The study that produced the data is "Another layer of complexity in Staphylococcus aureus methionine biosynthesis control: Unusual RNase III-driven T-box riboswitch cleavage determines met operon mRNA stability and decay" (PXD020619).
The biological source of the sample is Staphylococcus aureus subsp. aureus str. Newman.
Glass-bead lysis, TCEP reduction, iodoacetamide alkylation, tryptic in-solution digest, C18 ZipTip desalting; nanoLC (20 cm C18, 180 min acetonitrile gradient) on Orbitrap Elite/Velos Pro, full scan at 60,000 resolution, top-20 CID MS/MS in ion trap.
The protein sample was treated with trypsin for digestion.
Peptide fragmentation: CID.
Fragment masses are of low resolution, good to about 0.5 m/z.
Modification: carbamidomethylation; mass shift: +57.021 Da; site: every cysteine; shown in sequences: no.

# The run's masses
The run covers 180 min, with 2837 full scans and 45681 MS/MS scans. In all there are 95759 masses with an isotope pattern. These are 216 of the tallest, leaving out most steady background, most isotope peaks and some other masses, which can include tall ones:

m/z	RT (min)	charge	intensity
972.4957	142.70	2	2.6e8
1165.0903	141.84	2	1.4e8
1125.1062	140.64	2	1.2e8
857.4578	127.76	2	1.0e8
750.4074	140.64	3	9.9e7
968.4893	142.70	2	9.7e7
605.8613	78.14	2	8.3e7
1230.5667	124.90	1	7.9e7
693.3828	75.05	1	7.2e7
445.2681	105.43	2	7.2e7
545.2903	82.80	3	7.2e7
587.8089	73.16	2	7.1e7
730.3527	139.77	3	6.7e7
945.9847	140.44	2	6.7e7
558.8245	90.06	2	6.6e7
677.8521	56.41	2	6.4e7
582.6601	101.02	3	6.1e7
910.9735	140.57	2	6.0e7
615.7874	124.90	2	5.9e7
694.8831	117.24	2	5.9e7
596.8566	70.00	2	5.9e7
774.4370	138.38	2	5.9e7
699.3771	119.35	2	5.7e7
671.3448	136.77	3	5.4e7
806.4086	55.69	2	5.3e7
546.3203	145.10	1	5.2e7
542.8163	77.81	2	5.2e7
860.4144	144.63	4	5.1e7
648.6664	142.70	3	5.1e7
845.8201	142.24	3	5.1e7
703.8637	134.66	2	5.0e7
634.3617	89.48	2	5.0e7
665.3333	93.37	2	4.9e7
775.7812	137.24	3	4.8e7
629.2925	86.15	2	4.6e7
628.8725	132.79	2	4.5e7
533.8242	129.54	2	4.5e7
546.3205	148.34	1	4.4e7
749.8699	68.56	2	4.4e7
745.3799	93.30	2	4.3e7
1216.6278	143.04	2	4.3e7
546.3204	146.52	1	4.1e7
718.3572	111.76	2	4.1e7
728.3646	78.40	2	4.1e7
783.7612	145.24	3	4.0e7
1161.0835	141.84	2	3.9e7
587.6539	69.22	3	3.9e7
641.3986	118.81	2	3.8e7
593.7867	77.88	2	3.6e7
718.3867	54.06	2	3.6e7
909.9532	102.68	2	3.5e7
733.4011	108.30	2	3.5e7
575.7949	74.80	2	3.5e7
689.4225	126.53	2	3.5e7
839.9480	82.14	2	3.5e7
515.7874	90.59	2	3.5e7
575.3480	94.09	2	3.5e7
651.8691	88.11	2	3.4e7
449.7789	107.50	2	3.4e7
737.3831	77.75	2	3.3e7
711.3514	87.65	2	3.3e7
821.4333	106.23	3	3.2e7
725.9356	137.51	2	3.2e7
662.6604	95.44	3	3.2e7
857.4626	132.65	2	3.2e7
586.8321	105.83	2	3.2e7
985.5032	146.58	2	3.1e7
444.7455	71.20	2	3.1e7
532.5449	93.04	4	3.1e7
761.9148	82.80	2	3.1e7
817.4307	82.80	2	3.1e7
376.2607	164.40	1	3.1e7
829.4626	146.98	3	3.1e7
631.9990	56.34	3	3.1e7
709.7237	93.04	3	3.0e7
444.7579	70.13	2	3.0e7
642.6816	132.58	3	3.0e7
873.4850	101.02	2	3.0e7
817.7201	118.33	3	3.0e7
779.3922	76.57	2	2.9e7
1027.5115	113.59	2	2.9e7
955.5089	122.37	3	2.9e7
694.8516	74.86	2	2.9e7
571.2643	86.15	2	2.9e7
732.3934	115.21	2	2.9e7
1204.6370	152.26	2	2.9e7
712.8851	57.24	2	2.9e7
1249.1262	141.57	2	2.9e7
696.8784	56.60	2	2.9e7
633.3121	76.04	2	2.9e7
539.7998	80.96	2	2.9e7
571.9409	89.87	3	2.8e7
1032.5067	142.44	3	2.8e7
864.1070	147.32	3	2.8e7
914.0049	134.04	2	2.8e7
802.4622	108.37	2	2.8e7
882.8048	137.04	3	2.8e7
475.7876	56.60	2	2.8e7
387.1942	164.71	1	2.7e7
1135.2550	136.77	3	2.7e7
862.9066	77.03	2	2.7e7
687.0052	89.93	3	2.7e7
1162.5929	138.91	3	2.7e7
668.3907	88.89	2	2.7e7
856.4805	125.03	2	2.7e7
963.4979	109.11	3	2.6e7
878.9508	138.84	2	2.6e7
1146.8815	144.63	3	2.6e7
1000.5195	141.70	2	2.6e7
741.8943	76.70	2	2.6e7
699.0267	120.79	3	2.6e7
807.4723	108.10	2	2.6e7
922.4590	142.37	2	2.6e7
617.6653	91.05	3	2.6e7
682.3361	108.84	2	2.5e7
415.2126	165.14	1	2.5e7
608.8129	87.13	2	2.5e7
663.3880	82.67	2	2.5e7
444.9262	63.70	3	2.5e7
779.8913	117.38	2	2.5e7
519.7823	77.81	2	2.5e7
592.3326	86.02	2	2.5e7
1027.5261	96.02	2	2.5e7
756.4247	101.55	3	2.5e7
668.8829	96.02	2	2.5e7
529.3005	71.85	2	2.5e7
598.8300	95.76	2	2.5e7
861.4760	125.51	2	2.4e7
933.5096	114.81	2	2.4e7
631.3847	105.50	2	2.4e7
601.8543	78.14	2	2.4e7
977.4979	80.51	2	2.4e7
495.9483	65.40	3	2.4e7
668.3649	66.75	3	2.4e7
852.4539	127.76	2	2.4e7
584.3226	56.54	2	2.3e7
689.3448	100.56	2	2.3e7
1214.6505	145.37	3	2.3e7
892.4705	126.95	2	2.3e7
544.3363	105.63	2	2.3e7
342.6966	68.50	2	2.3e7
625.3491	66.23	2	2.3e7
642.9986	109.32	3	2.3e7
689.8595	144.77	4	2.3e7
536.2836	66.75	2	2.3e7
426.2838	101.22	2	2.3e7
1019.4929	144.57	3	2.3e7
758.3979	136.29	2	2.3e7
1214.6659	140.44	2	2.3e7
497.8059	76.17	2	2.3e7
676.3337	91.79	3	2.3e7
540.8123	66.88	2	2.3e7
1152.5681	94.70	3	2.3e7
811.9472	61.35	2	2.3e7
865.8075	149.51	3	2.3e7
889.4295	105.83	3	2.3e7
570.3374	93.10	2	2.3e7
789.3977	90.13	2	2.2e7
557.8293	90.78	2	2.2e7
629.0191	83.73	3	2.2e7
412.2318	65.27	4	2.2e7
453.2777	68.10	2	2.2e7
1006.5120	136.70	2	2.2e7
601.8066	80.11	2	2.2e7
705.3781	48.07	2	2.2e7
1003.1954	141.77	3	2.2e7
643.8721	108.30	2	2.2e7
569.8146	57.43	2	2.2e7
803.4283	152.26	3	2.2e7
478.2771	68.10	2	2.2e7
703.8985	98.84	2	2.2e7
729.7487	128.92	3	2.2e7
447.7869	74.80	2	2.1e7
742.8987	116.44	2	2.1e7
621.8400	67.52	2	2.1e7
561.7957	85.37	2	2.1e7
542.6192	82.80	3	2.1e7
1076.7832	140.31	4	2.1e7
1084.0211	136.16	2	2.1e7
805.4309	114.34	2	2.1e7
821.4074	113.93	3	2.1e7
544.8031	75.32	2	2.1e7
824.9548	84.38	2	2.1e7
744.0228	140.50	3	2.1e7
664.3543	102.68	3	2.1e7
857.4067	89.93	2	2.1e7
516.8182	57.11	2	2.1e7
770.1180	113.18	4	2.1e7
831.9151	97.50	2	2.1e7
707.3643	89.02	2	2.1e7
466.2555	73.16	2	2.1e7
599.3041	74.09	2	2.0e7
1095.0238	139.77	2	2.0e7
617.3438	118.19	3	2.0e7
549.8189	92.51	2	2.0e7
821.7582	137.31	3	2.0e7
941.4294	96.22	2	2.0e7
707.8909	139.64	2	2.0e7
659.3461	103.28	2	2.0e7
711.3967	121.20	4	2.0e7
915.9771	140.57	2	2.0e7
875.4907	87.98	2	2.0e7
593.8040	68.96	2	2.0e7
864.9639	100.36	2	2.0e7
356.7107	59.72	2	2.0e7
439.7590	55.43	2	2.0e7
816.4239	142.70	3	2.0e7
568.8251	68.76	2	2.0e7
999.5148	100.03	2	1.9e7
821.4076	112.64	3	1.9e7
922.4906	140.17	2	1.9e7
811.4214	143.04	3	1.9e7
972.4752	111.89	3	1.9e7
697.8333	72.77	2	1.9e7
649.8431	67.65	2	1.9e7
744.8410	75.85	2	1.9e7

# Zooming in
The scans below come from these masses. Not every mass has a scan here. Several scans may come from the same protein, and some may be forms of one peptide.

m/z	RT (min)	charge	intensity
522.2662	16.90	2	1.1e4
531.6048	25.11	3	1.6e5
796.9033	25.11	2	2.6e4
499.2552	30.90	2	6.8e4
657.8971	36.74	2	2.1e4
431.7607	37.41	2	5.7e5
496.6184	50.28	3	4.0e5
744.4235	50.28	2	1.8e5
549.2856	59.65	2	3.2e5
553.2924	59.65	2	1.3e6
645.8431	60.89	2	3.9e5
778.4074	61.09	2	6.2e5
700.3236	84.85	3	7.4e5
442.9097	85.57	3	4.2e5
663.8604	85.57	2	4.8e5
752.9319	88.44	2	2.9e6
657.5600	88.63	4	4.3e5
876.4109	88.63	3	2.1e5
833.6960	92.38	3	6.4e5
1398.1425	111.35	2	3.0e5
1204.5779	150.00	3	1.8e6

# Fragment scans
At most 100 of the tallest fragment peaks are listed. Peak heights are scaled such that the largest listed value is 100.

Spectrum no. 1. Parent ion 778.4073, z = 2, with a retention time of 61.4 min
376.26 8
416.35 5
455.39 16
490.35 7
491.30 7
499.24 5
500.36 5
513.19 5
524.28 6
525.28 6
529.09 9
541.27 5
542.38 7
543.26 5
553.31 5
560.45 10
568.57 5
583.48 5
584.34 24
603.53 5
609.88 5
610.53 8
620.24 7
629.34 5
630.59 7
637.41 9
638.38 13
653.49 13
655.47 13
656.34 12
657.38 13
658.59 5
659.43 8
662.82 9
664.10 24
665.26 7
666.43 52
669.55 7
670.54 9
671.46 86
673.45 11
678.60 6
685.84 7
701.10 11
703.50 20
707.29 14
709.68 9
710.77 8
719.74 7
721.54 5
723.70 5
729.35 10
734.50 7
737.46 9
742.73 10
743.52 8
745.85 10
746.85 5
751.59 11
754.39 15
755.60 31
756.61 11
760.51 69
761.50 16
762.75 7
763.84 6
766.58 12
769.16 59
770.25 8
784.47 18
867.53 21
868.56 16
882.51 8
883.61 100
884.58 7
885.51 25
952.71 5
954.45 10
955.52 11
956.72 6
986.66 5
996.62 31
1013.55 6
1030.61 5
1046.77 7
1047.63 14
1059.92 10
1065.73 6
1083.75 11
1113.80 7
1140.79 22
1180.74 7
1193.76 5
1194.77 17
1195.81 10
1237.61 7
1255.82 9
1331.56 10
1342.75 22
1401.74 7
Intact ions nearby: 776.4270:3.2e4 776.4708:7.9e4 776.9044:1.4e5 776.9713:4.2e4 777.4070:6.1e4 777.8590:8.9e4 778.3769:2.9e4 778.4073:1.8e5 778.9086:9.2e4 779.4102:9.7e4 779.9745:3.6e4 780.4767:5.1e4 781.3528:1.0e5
Identified fragments: 455.39 y4, 584.34 y5 +E, 671.46 y6 +S, 784.47 y7 +I, 883.61 y8 +V, 996.62 y9 +I, 1083.75 y10 +S, 1140.79 y11 +G, 1255.82 y12 +D, 1342.75 y13 +S, 416.35 b4, 673.45 b7 +GSI, 885.51 b9 +VI, 1401.74 b14, 1065.73 y10-H2O, 1237.61 y12-H2O, 754.39 b8-H2O, 867.53 b9-H2O, 954.45 b10-H2O, 955.52 b10-NH3, 769.16 precursor-H2O++, 884.58 y8 iso1, 956.72 b10-NH3 iso1
Proposed sequence: VNSDGSIVISESNVK(+8.01) (0.99)

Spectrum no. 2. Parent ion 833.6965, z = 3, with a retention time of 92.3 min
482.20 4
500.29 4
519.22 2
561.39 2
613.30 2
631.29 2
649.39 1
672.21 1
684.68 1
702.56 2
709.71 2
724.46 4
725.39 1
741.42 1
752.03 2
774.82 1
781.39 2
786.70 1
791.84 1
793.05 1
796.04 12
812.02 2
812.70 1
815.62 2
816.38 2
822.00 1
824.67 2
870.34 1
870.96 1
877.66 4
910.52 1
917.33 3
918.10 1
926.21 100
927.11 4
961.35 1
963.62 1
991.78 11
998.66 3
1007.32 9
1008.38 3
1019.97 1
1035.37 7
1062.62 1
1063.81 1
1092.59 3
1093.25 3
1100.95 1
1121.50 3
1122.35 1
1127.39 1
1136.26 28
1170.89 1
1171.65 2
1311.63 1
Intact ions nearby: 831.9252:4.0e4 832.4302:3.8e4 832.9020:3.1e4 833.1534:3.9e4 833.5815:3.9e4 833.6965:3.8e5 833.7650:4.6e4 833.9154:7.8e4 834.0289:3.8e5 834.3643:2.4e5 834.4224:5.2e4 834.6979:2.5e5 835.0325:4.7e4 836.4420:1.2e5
Identified fragments: 724.46 y5, 796.04 y12++, 877.66 y13++ +Y, 926.21 y14++ +P, 991.78 y15++ +M, 1136.26 y18++ +SDS, 500.29 b5-H2O, 631.29 b6-H2O, 725.39 y5 iso1
Proposed sequence: EVSDSMPYPHGQCTWYVYNR(+10.01) (0.99)

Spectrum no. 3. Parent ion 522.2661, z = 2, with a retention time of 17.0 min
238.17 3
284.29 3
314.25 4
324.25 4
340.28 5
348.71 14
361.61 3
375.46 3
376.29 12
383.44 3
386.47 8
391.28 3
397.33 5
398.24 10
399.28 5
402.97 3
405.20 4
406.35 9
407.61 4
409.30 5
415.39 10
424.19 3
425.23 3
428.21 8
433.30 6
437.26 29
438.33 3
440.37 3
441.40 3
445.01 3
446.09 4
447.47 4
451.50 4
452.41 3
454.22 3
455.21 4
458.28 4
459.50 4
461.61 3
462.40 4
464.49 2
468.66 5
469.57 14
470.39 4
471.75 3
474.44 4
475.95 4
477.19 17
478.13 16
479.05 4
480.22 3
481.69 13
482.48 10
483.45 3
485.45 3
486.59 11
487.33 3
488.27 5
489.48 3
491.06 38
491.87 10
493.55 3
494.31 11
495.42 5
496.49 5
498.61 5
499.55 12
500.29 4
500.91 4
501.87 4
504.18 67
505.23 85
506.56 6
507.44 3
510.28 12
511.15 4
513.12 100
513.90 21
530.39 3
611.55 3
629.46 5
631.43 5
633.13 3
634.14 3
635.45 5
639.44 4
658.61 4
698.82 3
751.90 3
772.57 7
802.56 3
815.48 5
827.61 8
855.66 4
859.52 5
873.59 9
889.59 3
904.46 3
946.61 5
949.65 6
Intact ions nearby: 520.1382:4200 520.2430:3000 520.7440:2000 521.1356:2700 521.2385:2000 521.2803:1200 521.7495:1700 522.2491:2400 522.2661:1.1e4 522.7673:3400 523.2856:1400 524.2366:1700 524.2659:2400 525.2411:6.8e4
Identified fragments: 405.20 y3 +YSK(+8.01), 873.59 y7, 437.26 y7++, 409.30 b4, 510.28 b5 +T, 639.44 b6 +E, 391.28 b4-H2O, 513.12 precursor-H2O++, 511.15 b5 iso1
Proposed sequence: AVTHTEYSK(+8.01) (0.99)

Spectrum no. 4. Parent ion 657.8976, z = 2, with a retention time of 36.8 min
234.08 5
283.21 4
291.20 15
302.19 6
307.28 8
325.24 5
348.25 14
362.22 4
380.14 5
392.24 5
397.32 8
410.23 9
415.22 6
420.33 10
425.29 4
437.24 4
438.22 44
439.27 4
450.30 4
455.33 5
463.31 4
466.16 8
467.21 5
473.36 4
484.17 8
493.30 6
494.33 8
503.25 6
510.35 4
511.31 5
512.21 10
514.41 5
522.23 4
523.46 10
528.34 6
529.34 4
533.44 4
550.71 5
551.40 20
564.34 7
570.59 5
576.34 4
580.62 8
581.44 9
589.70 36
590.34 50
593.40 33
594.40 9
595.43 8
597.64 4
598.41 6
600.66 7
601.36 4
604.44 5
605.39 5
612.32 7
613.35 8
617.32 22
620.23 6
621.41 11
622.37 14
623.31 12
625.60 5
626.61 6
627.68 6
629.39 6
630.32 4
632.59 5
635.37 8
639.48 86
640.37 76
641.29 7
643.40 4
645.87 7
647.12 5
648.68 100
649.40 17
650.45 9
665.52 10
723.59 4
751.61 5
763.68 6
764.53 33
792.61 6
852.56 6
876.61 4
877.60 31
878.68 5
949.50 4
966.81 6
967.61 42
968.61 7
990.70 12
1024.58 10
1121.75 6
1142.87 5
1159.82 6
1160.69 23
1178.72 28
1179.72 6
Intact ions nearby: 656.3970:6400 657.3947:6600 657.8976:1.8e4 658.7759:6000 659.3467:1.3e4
Identified fragments: 291.20 y2 +K(+8.01)K(+8.01), 348.25 y3 +G, 463.31 y4 +D, 564.34 y5 +T, 665.52 y6 +T, 764.53 y7 +V, 877.60 y8 +L, 990.70 y9 +L, 1121.75 y10 +M, 1178.72 y11 +G, 590.34 y11++, 325.24 b3 +K(+8.01)GM, 438.22 b4 +L, 551.40 b5 +L, 751.61 b7 +VT, 852.56 b8 +T, 967.61 b9 +D, 1024.58 b10 +G, 1160.69 b11 +K(+8.01), 307.28 b3-H2O, 420.33 b4-H2O, 533.44 b5-H2O, 949.50 b9-H2O, 410.23 a4, 523.46 a5, 648.68 precursor-H2O++, 878.68 y8 iso1, 968.61 b9 iso1, 1179.72 y11 iso1
Proposed sequence: K(+8.01)GMLLVTTDGK(+8.01)K(+8.01) (0.99)

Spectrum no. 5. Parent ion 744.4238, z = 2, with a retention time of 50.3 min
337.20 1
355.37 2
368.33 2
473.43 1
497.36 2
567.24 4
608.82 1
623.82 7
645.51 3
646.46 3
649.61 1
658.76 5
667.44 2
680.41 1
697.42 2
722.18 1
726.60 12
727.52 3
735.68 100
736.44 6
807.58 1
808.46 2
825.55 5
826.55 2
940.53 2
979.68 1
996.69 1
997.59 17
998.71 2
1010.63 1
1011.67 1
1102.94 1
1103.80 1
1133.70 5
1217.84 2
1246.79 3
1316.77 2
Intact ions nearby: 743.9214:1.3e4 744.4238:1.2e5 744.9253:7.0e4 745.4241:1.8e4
Identified fragments: 368.33 y3 +NVK(+8.01), 497.36 y4 +E, 697.42 y6 +SL, 825.55 y7 +Q, 997.59 y9 +GD, 1133.70 y10 +K(+8.01), 567.24 y10++, 1246.79 y11 +I, 623.82 y11++, 667.44 b12++, 473.43 b4-H2O, 645.51 b6-H2O, 646.46 b6-NH3, 1316.77 b12-NH3, 735.68 precursor-H2O++, 826.55 y7 iso1, 998.71 y9 iso1
Proposed sequence: QLIK(+8.01)GDQSLENVK(+8.01) (0.99)

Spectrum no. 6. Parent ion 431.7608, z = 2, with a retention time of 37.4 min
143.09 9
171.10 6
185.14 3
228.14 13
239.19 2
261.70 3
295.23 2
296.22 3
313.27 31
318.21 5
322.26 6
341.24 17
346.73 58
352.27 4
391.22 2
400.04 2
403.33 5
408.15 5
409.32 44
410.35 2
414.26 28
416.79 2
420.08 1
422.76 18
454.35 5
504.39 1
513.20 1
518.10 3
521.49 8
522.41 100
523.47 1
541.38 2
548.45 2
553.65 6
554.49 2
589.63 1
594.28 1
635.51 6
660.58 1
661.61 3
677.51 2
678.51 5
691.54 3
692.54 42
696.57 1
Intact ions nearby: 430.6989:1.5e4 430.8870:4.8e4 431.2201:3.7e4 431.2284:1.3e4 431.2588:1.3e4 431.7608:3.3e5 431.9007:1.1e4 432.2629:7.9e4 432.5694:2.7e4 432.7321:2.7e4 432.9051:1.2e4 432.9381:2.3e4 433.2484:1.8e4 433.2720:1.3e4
Identified fragments: 185.14 y1 +R(+10.01), 322.26 y2 +H, 409.32 y3 +S, 522.41 y4 +I, 261.70 y4++, 635.51 y5 +I, 692.54 y6 +G, 346.73 y6++, 403.33 y7++ +L, 171.10 b2 +GL, 228.14 b3 +G, 341.24 b4 +I, 454.35 b5 +I, 678.51 b7 +SH, 143.09 a2, 422.76 precursor-H2O++, 410.35 y3 iso1
Proposed sequence: GLGIISHR(+10.01) (0.99)

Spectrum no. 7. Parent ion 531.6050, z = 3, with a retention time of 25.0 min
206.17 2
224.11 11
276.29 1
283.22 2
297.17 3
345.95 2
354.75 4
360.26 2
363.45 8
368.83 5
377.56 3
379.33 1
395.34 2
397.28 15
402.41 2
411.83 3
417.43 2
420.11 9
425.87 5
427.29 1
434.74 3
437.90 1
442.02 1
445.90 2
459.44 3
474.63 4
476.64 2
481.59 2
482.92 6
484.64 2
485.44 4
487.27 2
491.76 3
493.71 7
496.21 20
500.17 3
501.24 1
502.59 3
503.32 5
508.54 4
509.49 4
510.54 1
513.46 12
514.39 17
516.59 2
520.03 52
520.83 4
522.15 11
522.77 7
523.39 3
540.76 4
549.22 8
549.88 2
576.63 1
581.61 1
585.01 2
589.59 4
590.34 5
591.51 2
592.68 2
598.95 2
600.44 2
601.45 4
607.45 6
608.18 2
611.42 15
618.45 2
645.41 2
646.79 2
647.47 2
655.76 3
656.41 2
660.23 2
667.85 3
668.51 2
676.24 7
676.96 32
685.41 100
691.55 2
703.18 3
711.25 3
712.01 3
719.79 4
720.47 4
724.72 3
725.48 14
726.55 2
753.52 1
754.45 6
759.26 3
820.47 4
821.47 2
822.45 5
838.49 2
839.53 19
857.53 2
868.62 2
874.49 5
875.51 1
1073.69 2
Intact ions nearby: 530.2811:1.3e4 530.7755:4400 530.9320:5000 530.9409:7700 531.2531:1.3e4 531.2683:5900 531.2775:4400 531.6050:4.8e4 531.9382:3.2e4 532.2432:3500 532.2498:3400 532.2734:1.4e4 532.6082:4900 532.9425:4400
Identified fragments: 397.28 y3 +NQK(+8.01), 496.21 y4 +V, 611.42 y5 +D, 725.48 y6 +N, 363.45 y6++, 839.53 y7 +N, 420.11 y7++, 601.45 y10++ +QSF, 685.41 y12++ +PA, 224.11 b2 +SK(+8.01), 520.03 b5 +PAQ, 607.45 b6 +S, 754.45 b7 +F, 434.74 b8++ +N, 491.76 b9++ +N, 549.22 b10++ +D, 598.95 b11++ +V, 206.17 b2-H2O, 520.83 b5 iso1, 726.55 y6 iso1
Proposed sequence: SK(+8.01)PAQSFNNDVNQK(+8.01) (0.99)

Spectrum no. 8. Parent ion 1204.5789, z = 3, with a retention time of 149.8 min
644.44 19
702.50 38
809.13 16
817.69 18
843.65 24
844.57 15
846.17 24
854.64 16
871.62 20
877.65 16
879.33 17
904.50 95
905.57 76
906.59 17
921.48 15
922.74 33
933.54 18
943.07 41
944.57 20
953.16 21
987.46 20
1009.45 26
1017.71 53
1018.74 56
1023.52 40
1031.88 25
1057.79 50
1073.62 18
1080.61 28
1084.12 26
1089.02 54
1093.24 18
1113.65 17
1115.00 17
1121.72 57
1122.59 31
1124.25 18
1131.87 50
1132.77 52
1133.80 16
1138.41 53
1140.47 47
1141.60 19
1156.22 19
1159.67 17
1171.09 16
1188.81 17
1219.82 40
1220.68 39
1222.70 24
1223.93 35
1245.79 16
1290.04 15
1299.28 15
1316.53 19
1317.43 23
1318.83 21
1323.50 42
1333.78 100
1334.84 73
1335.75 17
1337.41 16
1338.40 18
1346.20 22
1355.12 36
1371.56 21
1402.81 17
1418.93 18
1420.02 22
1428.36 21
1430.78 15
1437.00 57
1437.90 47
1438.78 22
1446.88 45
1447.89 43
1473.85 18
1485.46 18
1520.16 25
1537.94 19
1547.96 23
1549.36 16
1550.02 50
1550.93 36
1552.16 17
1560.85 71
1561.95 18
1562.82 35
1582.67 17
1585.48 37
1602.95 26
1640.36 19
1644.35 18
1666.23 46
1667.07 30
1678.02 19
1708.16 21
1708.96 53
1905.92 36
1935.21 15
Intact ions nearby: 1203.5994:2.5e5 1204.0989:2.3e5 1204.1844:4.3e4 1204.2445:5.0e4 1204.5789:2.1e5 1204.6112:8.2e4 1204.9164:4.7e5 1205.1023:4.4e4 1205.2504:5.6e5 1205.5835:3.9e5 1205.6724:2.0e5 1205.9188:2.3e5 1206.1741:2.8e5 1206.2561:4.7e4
Identified fragments: 702.50 y5, 817.69 y6 +D, 904.50 y7 +S, 1017.71 y8 +I, 1132.77 y9 +D, 1219.82 y10 +S, 1333.78 y11 +N, 1446.88 y12 +L, 1560.85 y13 +N, 1708.16 y14 +F, 854.64 y14++, 1935.21 y16 +NL, 1089.02 y18++ +IQ, 644.44 b5, 921.48 b7 +NY, 1121.72 b9 +SL, 1222.70 b10 +T, 1437.00 b12 +TL, 1550.02 b13 +I, 1678.02 b14 +Q, 953.16 b16++ +NL, 1140.47 b19++ +FNL, 1355.12 b23++, 1666.23 b28++, 1418.93 b12-H2O or y24-H2O++, 1122.59 b9 iso1, 1133.80 y9 iso1, 1334.84 y11 iso1, 1437.90 b12 iso1, 1447.89 y12 iso1, 1550.93 b13 iso1, 1561.95 y13 iso1
Proposed sequence: NK(+8.01)YDDNYSLTTLIQNLFNLNSDISDYEQPR(+10.01) (0.99)

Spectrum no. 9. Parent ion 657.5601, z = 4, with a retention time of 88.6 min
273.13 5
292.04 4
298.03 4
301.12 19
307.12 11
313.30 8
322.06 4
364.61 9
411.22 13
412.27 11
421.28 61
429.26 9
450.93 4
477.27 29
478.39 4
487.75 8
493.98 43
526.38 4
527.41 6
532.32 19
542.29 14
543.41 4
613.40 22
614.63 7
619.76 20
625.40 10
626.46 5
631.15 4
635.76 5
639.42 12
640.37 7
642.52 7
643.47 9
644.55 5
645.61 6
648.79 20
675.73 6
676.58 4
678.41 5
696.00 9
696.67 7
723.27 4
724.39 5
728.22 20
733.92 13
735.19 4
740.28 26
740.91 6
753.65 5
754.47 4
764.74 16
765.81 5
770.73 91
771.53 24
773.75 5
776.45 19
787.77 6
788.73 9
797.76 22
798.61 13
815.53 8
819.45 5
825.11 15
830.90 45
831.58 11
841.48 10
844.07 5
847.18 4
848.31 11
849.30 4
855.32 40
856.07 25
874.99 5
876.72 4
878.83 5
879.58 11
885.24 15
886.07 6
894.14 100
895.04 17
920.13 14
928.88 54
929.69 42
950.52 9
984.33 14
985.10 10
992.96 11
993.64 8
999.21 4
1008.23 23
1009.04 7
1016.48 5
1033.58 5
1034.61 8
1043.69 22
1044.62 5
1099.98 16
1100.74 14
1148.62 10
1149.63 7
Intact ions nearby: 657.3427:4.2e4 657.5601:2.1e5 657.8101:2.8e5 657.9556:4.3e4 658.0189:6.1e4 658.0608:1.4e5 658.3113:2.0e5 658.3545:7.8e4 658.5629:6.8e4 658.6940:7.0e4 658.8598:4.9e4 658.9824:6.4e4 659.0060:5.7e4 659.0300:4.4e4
Identified fragments: 477.27 y3 +YER(+10.01), 613.40 y4 +K(+8.01), 841.48 y6 +LD, 421.28 y6++, 740.28 y11++, 493.98 y11+++, 797.76 y12++ +D, 855.32 y13++ +D, 928.88 y14++ +F, 992.96 y15++ +Q, 1043.69 y16++ +T, 1099.98 y17++ +L, 830.90 y19+++ +YQ, 301.12 b2 +HY, 429.26 b3 +Q, 542.29 b4 +L, 643.47 b5 +T, 1033.58 b8 +QFD, 639.42 b10++ +DE, 894.14 b14++, 950.52 b15++ +L, 1008.23 b16++ +D, 920.13 y14-H2O++, 411.22 b3-H2O, 625.40 b5-H2O, 1016.48 b8-NH3, 273.13 a2, 1148.62 b9 or b18-H2O++, 478.39 y3 iso1, 543.41 b4 iso1, 626.46 b5-H2O iso1, 644.55 b5 iso1
Proposed sequence: HYQLTQFDDER(+10.01)MPDLDK(+8.01)YER(+10.01) (0.99)

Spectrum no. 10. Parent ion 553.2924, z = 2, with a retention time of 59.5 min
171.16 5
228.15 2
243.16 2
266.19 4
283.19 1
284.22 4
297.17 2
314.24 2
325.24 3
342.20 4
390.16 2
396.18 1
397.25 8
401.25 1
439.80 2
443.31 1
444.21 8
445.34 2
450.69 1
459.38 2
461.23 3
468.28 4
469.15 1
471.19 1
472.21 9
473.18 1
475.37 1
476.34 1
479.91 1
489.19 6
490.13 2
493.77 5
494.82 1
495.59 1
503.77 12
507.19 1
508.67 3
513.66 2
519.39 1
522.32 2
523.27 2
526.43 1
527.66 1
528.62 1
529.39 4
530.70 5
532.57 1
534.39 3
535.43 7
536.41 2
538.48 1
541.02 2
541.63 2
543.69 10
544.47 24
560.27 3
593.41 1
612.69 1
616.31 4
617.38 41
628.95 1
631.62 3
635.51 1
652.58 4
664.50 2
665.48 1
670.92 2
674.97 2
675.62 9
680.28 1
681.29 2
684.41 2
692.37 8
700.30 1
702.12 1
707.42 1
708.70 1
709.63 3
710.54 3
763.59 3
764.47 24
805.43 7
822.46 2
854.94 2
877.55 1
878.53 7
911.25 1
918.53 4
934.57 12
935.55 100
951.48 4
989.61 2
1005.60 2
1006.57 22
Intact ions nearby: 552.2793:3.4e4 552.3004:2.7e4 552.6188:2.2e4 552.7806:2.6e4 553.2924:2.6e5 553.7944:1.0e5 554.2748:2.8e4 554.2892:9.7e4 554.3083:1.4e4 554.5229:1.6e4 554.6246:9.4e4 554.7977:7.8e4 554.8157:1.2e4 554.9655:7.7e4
Identified fragments: 284.22 y2 +EK(+8.01), 397.25 y3 +I, 560.27 y4 +Y, 617.38 y5 +G, 764.47 y6 +F, 878.53 y7 +N, 439.80 y7++, 935.55 y8 +G, 468.28 y8++, 1006.57 y9 +A, 503.77 y9++, 171.16 b2 +VA, 342.20 b4 +GN, 489.19 b5 +F, 822.46 b8 +GYI, 951.48 b9 +E, 266.19 y2-H2O, 918.53 y8-NH3, 989.61 y9-NH3, 325.24 b4-NH3, 472.21 b5-NH3, 692.37 b7-NH3, 805.43 b8-NH3, 934.57 b9-NH3, 544.47 precursor-H2O++, 473.18 b5-NH3 iso1, 490.13 b5 iso1
Proposed sequence: VAGNFGYIEK(+8.01) (0.99)

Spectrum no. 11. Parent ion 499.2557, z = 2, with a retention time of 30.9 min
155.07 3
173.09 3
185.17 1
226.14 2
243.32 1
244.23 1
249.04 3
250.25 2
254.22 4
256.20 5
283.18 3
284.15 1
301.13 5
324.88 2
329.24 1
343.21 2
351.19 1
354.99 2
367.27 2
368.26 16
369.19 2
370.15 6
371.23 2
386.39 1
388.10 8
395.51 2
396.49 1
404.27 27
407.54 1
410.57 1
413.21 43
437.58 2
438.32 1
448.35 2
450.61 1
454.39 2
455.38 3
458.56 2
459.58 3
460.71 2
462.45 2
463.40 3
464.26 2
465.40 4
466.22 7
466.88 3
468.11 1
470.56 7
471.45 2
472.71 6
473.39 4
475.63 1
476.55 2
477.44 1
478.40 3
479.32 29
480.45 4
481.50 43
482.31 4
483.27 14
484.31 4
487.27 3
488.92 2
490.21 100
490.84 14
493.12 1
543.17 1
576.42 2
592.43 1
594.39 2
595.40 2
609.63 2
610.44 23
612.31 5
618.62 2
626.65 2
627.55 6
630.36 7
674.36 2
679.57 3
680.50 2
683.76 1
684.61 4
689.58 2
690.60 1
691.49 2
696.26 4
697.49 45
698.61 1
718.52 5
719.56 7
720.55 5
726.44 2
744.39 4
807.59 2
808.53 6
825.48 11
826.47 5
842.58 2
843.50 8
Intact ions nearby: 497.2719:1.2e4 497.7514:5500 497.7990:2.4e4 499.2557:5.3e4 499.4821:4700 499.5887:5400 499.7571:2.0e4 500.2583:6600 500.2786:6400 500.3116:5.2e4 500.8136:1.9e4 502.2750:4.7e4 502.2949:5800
Against scan 5, the neutral mass is about 490.34 Da lighter. Recurring here: that scan's y3, y6 and y7.
Identified fragments: 254.22 y2 +VK(+8.01), 368.26 y3 +N, 610.44 y5 +LE, 697.49 y6 +S, 825.48 y7 +Q, 413.21 y7++, 173.09 b2 +GD, 301.13 b3 +Q, 388.10 b4 +S, 630.36 b6 +LE, 744.39 b7 +N, 843.50 b8 +V, 479.32 y4-H2O, 808.53 y7-NH3, 404.27 y7-H2O++, 283.18 b3-H2O, 370.15 b4-H2O, 483.27 b5-H2O, 612.31 b6-H2O, 726.44 b7-H2O, 490.21 precursor-H2O++, 369.19 y3 iso1, 480.45 y4-H2O iso1, 698.61 y6 iso1
Proposed sequence: GDQSLENVK(+8.01) (0.99)

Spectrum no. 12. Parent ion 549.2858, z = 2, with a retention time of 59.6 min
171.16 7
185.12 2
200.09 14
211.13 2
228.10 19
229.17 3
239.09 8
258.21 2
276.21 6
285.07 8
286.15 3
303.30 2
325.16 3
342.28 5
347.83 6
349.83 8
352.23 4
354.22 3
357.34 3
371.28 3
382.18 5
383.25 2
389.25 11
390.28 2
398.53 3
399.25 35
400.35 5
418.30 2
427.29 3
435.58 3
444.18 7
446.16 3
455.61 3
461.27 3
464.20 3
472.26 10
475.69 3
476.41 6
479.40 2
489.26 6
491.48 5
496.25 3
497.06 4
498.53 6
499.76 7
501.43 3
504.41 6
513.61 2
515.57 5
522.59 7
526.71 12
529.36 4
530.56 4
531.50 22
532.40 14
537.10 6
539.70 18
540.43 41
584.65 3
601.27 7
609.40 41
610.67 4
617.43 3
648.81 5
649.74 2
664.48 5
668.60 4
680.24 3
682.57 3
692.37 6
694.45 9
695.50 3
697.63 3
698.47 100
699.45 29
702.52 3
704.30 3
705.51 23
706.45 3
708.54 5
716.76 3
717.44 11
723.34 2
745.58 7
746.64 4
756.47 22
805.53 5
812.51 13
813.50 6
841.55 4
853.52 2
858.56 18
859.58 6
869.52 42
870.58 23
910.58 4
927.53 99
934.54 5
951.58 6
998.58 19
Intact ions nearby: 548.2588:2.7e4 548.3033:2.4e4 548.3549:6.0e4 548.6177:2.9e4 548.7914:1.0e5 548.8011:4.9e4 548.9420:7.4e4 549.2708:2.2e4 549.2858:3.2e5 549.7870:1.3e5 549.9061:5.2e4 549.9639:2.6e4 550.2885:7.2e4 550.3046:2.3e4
Compared with scan 10, the neutral mass is about 8.01 Da lighter. The peaks in common include that scan's b2, b4, b5 and b9. Shifted by that mass: scan 10's y2 to 276.21, y3 to 389.25, y5 to 609.40, y6 to 756.47, y8 to 927.53.
Identified fragments: 276.21 y2 +EK, 389.25 y3 +I, 609.40 y5 +GY, 756.47 y6 +F, 927.53 y8 +GN, 998.58 y9 +A, 171.16 b2 +VA, 228.10 b3 +G, 342.28 b4 +N, 489.26 b5 +F, 951.58 b9, 258.21 y2-H2O, 371.28 y3-H2O, 853.52 y7-NH3, 325.16 b4-NH3, 472.26 b5-NH3, 529.36 b6-NH3, 692.37 b7-NH3, 805.53 b8-NH3, 934.54 b9-NH3, 200.09 a3, 540.43 precursor-H2O++, 390.28 y3 iso1
Proposed sequence: VAGNFGYIEK (0.99)

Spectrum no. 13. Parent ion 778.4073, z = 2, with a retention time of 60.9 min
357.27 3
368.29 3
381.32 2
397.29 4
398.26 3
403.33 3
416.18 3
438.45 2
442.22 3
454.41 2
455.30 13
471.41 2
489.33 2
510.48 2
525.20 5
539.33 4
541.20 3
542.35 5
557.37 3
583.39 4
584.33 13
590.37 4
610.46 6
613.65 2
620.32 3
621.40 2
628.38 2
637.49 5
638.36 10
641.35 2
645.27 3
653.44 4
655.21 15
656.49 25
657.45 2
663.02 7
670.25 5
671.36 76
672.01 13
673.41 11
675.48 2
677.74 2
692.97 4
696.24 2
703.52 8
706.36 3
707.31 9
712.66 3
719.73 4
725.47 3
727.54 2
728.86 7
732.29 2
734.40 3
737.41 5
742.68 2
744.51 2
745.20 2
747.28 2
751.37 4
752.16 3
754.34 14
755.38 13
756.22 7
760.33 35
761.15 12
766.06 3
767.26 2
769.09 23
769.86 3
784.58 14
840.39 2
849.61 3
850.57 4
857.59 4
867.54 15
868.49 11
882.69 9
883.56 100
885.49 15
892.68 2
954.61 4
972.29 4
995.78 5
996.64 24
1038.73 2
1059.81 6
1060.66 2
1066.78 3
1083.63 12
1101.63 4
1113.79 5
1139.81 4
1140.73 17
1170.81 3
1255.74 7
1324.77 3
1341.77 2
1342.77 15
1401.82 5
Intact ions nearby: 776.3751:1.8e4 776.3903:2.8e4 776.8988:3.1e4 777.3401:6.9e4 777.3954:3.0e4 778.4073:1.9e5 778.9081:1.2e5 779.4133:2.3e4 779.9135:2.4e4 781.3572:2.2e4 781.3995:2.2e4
The same precursor as scan 1 and at about the same time. The peaks in common include that scan's y6, y7, y8, y9, y10, y11, y12 and y13.
Identified fragments: 368.29 y3 +NVK(+8.01), 455.30 y4 +S, 584.33 y5 +E, 671.36 y6 +S, 784.58 y7 +I, 883.56 y8 +V, 996.64 y9 +I, 1083.63 y10 +S, 1140.73 y11 +G, 1255.74 y12 +D, 1342.77 y13 +S, 672.01 y13++, 416.18 b4, 673.41 b7 +GSI, 885.49 b9 +VI, 1101.63 b11 +SE, 1401.82 b14 +SNV, 653.44 y6-H2O, 1324.77 y13-H2O, 754.34 b8-H2O, 867.54 b9-H2O, 954.61 b10-H2O
Proposed sequence: VNSDGSIVISESNVK(+8.01) (0.99)

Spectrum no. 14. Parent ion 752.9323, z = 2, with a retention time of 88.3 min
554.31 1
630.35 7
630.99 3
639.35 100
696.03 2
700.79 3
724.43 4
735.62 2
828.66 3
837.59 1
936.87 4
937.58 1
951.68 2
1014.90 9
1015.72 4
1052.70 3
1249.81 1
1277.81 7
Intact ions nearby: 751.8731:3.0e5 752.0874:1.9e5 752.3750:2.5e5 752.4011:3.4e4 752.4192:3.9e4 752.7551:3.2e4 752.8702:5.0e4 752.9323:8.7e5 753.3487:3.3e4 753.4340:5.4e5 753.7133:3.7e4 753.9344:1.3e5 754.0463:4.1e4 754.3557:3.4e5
Identified fragments: 724.43 y6, 837.59 y7 +I, 951.68 y8 +N, 1052.70 y9 +T, 1277.81 y11 +PQ, 639.35 y11++, 554.31 b5, 1249.81 b11, 630.35 y11-H2O++
Proposed sequence: NLPQTNINQLLTK(+8.01) (0.99)

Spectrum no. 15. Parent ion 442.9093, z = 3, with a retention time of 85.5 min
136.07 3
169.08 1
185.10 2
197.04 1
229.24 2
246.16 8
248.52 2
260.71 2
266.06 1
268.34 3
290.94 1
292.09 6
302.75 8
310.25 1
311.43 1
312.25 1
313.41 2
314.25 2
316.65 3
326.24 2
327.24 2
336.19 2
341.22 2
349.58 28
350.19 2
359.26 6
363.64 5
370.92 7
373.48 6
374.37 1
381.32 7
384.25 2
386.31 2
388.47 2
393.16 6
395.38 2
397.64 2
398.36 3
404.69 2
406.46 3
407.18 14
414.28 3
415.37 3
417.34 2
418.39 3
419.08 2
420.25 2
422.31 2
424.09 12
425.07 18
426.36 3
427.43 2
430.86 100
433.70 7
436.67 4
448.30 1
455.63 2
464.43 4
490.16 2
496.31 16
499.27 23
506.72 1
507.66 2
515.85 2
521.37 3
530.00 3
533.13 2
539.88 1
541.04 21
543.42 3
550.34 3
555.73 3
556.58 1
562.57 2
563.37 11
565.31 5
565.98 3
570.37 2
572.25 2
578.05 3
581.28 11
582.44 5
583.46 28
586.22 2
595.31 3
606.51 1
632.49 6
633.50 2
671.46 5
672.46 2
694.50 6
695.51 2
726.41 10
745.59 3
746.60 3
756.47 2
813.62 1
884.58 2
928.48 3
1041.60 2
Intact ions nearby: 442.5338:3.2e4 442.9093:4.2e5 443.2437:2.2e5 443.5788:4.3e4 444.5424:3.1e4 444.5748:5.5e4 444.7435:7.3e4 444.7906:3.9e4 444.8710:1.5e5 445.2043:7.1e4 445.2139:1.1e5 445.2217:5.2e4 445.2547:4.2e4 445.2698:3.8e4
Identified fragments: 268.34 y2 +IK(+8.01), 381.32 y3 +L, 496.31 y4 +D, 583.46 y5 +S, 430.86 y7++ +DY, 499.27 y8++ +K(+8.01), 581.28 b5, 563.37 b5-H2O, 726.41 b6-H2O, 407.18 b7-H2O++, 136.07 imm(Y), 582.44 b5 iso1
Proposed sequence: ESLK(+8.01)DYSDLIK(+8.01) (0.99)

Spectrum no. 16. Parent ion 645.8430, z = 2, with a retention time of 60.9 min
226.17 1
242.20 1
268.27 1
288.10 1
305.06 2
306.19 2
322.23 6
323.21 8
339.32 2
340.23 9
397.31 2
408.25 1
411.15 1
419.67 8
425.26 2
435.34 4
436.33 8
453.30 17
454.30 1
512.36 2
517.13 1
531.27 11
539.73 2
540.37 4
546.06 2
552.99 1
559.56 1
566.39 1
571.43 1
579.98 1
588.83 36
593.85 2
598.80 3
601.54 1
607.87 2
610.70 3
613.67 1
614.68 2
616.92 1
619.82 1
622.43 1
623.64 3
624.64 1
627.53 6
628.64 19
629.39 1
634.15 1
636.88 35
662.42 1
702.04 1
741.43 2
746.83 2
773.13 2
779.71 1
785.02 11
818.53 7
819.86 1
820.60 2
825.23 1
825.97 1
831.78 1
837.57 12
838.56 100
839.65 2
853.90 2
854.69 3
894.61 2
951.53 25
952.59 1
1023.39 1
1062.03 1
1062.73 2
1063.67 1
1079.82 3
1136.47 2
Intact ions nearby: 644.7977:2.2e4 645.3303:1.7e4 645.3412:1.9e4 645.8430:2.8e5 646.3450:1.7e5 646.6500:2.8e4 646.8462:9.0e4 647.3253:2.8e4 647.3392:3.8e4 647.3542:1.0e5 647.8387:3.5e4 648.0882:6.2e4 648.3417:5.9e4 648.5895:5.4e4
Identified fragments: 512.36 y4, 838.56 y7 +PTQ, 951.53 y8 +L, 540.37 y9++ +Q, 588.83 y10++ +P, 340.23 b3 +NPQ, 453.30 b4 +L, 820.60 y7-H2O, 1062.73 y9-NH3, 531.27 y9-H2O++, 322.23 b3-H2O, 323.21 b3-NH3, 435.34 b4-H2O, 436.33 b4-NH3, 425.26 a4, 636.88 precursor-H2O++, 454.30 b4 iso1, 839.65 y7 iso1, 952.59 y8 iso1, 1063.67 y9-NH3 iso1
Proposed sequence: NPQLPTQDELK(+8.01) (0.99)

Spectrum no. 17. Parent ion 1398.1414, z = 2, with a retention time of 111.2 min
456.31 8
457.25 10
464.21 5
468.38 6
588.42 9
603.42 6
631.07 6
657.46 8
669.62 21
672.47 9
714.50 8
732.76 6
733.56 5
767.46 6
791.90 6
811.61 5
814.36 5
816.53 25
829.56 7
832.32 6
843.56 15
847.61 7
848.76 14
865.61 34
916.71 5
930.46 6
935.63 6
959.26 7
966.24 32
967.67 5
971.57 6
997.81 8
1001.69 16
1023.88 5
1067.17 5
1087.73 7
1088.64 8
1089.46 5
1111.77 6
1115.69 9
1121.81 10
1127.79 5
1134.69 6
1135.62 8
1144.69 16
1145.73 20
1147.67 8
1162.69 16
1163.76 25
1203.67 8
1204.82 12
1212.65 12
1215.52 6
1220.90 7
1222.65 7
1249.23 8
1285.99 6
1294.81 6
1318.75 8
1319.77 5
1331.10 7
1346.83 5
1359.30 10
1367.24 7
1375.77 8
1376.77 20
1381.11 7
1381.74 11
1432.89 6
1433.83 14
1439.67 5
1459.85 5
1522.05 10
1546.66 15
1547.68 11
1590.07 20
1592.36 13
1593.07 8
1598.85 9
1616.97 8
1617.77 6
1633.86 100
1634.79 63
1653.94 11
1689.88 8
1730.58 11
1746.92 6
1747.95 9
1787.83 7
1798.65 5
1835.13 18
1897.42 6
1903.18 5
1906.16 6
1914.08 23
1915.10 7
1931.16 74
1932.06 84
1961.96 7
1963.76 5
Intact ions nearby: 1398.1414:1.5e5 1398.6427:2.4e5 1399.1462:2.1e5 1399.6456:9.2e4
Identified fragments: 456.31 y4, 669.62 y6 +NV, 816.53 y7 +F, 1001.69 y9 +GQ, 1088.64 y10 +S, 1203.67 y11 +D, 1318.75 y12 +D, 1432.89 y13 +N, 1546.66 y14 +N, 1633.86 y15 +S, 1746.92 y16 +I, 1931.16 y18 +PS, 966.24 y18++, 865.61 b8, 1162.69 b11 +PSI, 1593.07 b15, 1914.08 y18-NH3, 847.61 b8-H2O, 1144.69 b11-H2O, 1346.83 b13-NH3, 1459.85 b14-H2O, 1689.88 b16-H2O, 1961.96 b19-H2O, 1134.69 a11, 1089.46 y10 iso1, 1319.77 y12 iso1, 1547.68 y14 iso1, 1634.79 y15 iso1, 1915.10 y18-NH3 iso1, 1932.06 y18 iso1
Proposed sequence: ATSLFETDPSISNNDDSGQFNVVDSK(+8.01) (0.99)

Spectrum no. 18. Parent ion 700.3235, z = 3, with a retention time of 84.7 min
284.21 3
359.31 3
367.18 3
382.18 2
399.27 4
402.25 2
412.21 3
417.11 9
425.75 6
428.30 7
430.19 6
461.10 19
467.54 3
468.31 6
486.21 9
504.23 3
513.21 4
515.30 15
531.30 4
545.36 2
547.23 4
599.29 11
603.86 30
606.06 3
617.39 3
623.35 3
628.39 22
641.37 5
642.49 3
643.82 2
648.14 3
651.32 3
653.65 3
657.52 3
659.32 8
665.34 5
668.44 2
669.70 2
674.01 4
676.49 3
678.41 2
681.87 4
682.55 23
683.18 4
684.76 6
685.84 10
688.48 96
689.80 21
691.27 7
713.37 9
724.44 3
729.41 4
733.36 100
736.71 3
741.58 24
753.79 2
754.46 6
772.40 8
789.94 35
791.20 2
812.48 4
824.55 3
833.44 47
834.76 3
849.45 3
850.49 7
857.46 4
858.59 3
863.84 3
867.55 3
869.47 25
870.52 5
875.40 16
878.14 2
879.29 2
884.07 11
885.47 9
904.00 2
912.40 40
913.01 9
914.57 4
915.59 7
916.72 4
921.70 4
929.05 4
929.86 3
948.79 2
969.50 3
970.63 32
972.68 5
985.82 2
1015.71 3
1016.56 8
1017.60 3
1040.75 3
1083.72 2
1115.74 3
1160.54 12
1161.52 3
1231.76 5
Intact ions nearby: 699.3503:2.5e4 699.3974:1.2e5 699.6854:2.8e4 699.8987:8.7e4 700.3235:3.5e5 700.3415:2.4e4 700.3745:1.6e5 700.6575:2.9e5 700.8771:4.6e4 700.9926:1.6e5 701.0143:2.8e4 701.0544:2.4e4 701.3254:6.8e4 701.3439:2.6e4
Identified fragments: 599.29 y4, 713.37 y5 +N, 850.49 y6 +H, 461.10 y7++ +A, 603.86 y10++ +LGD, 689.80 y12++ +GD, 733.36 y13++ +S, 789.94 y14++ +I, 833.44 y15++ +S, 884.07 y16++ +T, 912.40 y17++ +G, 417.11 b4-NH3, 1160.54 b12-H2O, 1161.52 b12-H2O iso1
Proposed sequence: QFGTSISGDLGDAHNWNNR(+10.01) (0.99)

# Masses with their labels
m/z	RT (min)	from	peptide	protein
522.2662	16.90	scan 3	AVTHTEYSK(+8.01)	Uncharacterized protein (A0A0H3KET4)
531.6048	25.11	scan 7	SK(+8.01)PAQSFNNDVNQK(+8.01)	N-acetylmuramoyl-L-alanine amidase domain protein (A0A0H3KJ61)
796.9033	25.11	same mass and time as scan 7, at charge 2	SK(+8.01)PAQSFNNDVNQK(+8.01)	N-acetylmuramoyl-L-alanine amidase domain protein (A0A0H3KJ61)
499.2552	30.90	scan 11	GDQSLENVK(+8.01)	Uncharacterized protein (A0A0H3KET4)
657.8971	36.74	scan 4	K(+8.01)GMLLVTTDGK(+8.01)K(+8.01)	Uncharacterized protein (A0A0H3KET4)
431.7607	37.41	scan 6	GLGIISHR(+10.01)	N-acetylmuramoyl-L-alanine amidase domain protein (A0A0H3KJ61)
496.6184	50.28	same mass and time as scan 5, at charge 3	QLIK(+8.01)GDQSLENVK(+8.01)	Uncharacterized protein (A0A0H3KET4)
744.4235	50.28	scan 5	QLIK(+8.01)GDQSLENVK(+8.01)	Uncharacterized protein (A0A0H3KET4)
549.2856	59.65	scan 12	VAGNFGYIEK	Uncharacterized protein (A0A0H3KET4)
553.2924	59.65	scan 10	VAGNFGYIEK(+8.01)	Uncharacterized protein (A0A0H3KET4)
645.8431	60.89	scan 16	NPQLPTQDELK(+8.01)	N-acetylmuramoyl-L-alanine amidase domain protein (A0A0H3KJ61)
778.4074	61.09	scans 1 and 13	VNSDGSIVISESNVK(+8.01)	N-acetylmuramoyl-L-alanine amidase domain protein (A0A0H3KJ61)
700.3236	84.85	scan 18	QFGTSISGDLGDAHNWNNR(+10.01)	N-acetylmuramoyl-L-alanine amidase domain protein (A0A0H3KJ61)
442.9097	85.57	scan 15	ESLK(+8.01)DYSDLIK(+8.01)	N-acetylmuramoyl-L-alanine amidase domain protein (A0A0H3KJ61)
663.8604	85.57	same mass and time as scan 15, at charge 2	ESLK(+8.01)DYSDLIK(+8.01)	N-acetylmuramoyl-L-alanine amidase domain protein (A0A0H3KJ61)
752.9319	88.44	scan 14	NLPQTNINQLLTK(+8.01)	N-acetylmuramoyl-L-alanine amidase domain protein (A0A0H3KJ61)
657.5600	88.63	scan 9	HYQLTQFDDER(+10.01)MPDLDK(+8.01)YER(+10.01)	N-acetylmuramoyl-L-alanine amidase domain protein (A0A0H3KJ61)
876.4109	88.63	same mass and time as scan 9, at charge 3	HYQLTQFDDER(+10.01)MPDLDK(+8.01)YER(+10.01)	N-acetylmuramoyl-L-alanine amidase domain protein (A0A0H3KJ61)
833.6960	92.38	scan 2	EVSDSMPYPHGQCTWYVYNR(+10.01)	N-acetylmuramoyl-L-alanine amidase domain protein (A0A0H3KJ61)
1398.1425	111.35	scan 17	ATSLFETDPSISNNDDSGQFNVVDSK(+8.01)	N-acetylmuramoyl-L-alanine amidase domain protein (A0A0H3KJ61)
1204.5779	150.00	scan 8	NK(+8.01)YDDNYSLTTLIQNLFNLNSDISDYEQPR(+10.01)	N-acetylmuramoyl-L-alanine amidase domain protein (A0A0H3KJ61)

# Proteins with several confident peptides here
- Scans 1, 2, 6, 7, 8, 9, 13, 14, 15, 16, 17 and 18: 11 peptides of N-acetylmuramoyl-L-alanine amidase domain protein (NWMN_2543, A0A0H3KJ61). These scans cover residues 98-140, 263-273, 276-289, 293-318, 407-417, 465-484, 501-520, 523-541 and 581-603 of its 619 residues.
- Scans 3, 4, 5, 10, 11 and 12: 5 peptides of Uncharacterized protein (NWMN_0585, A0A0H3KET4). These scans cover residues 38-50, 84-95 and 125-143 of its 168 residues.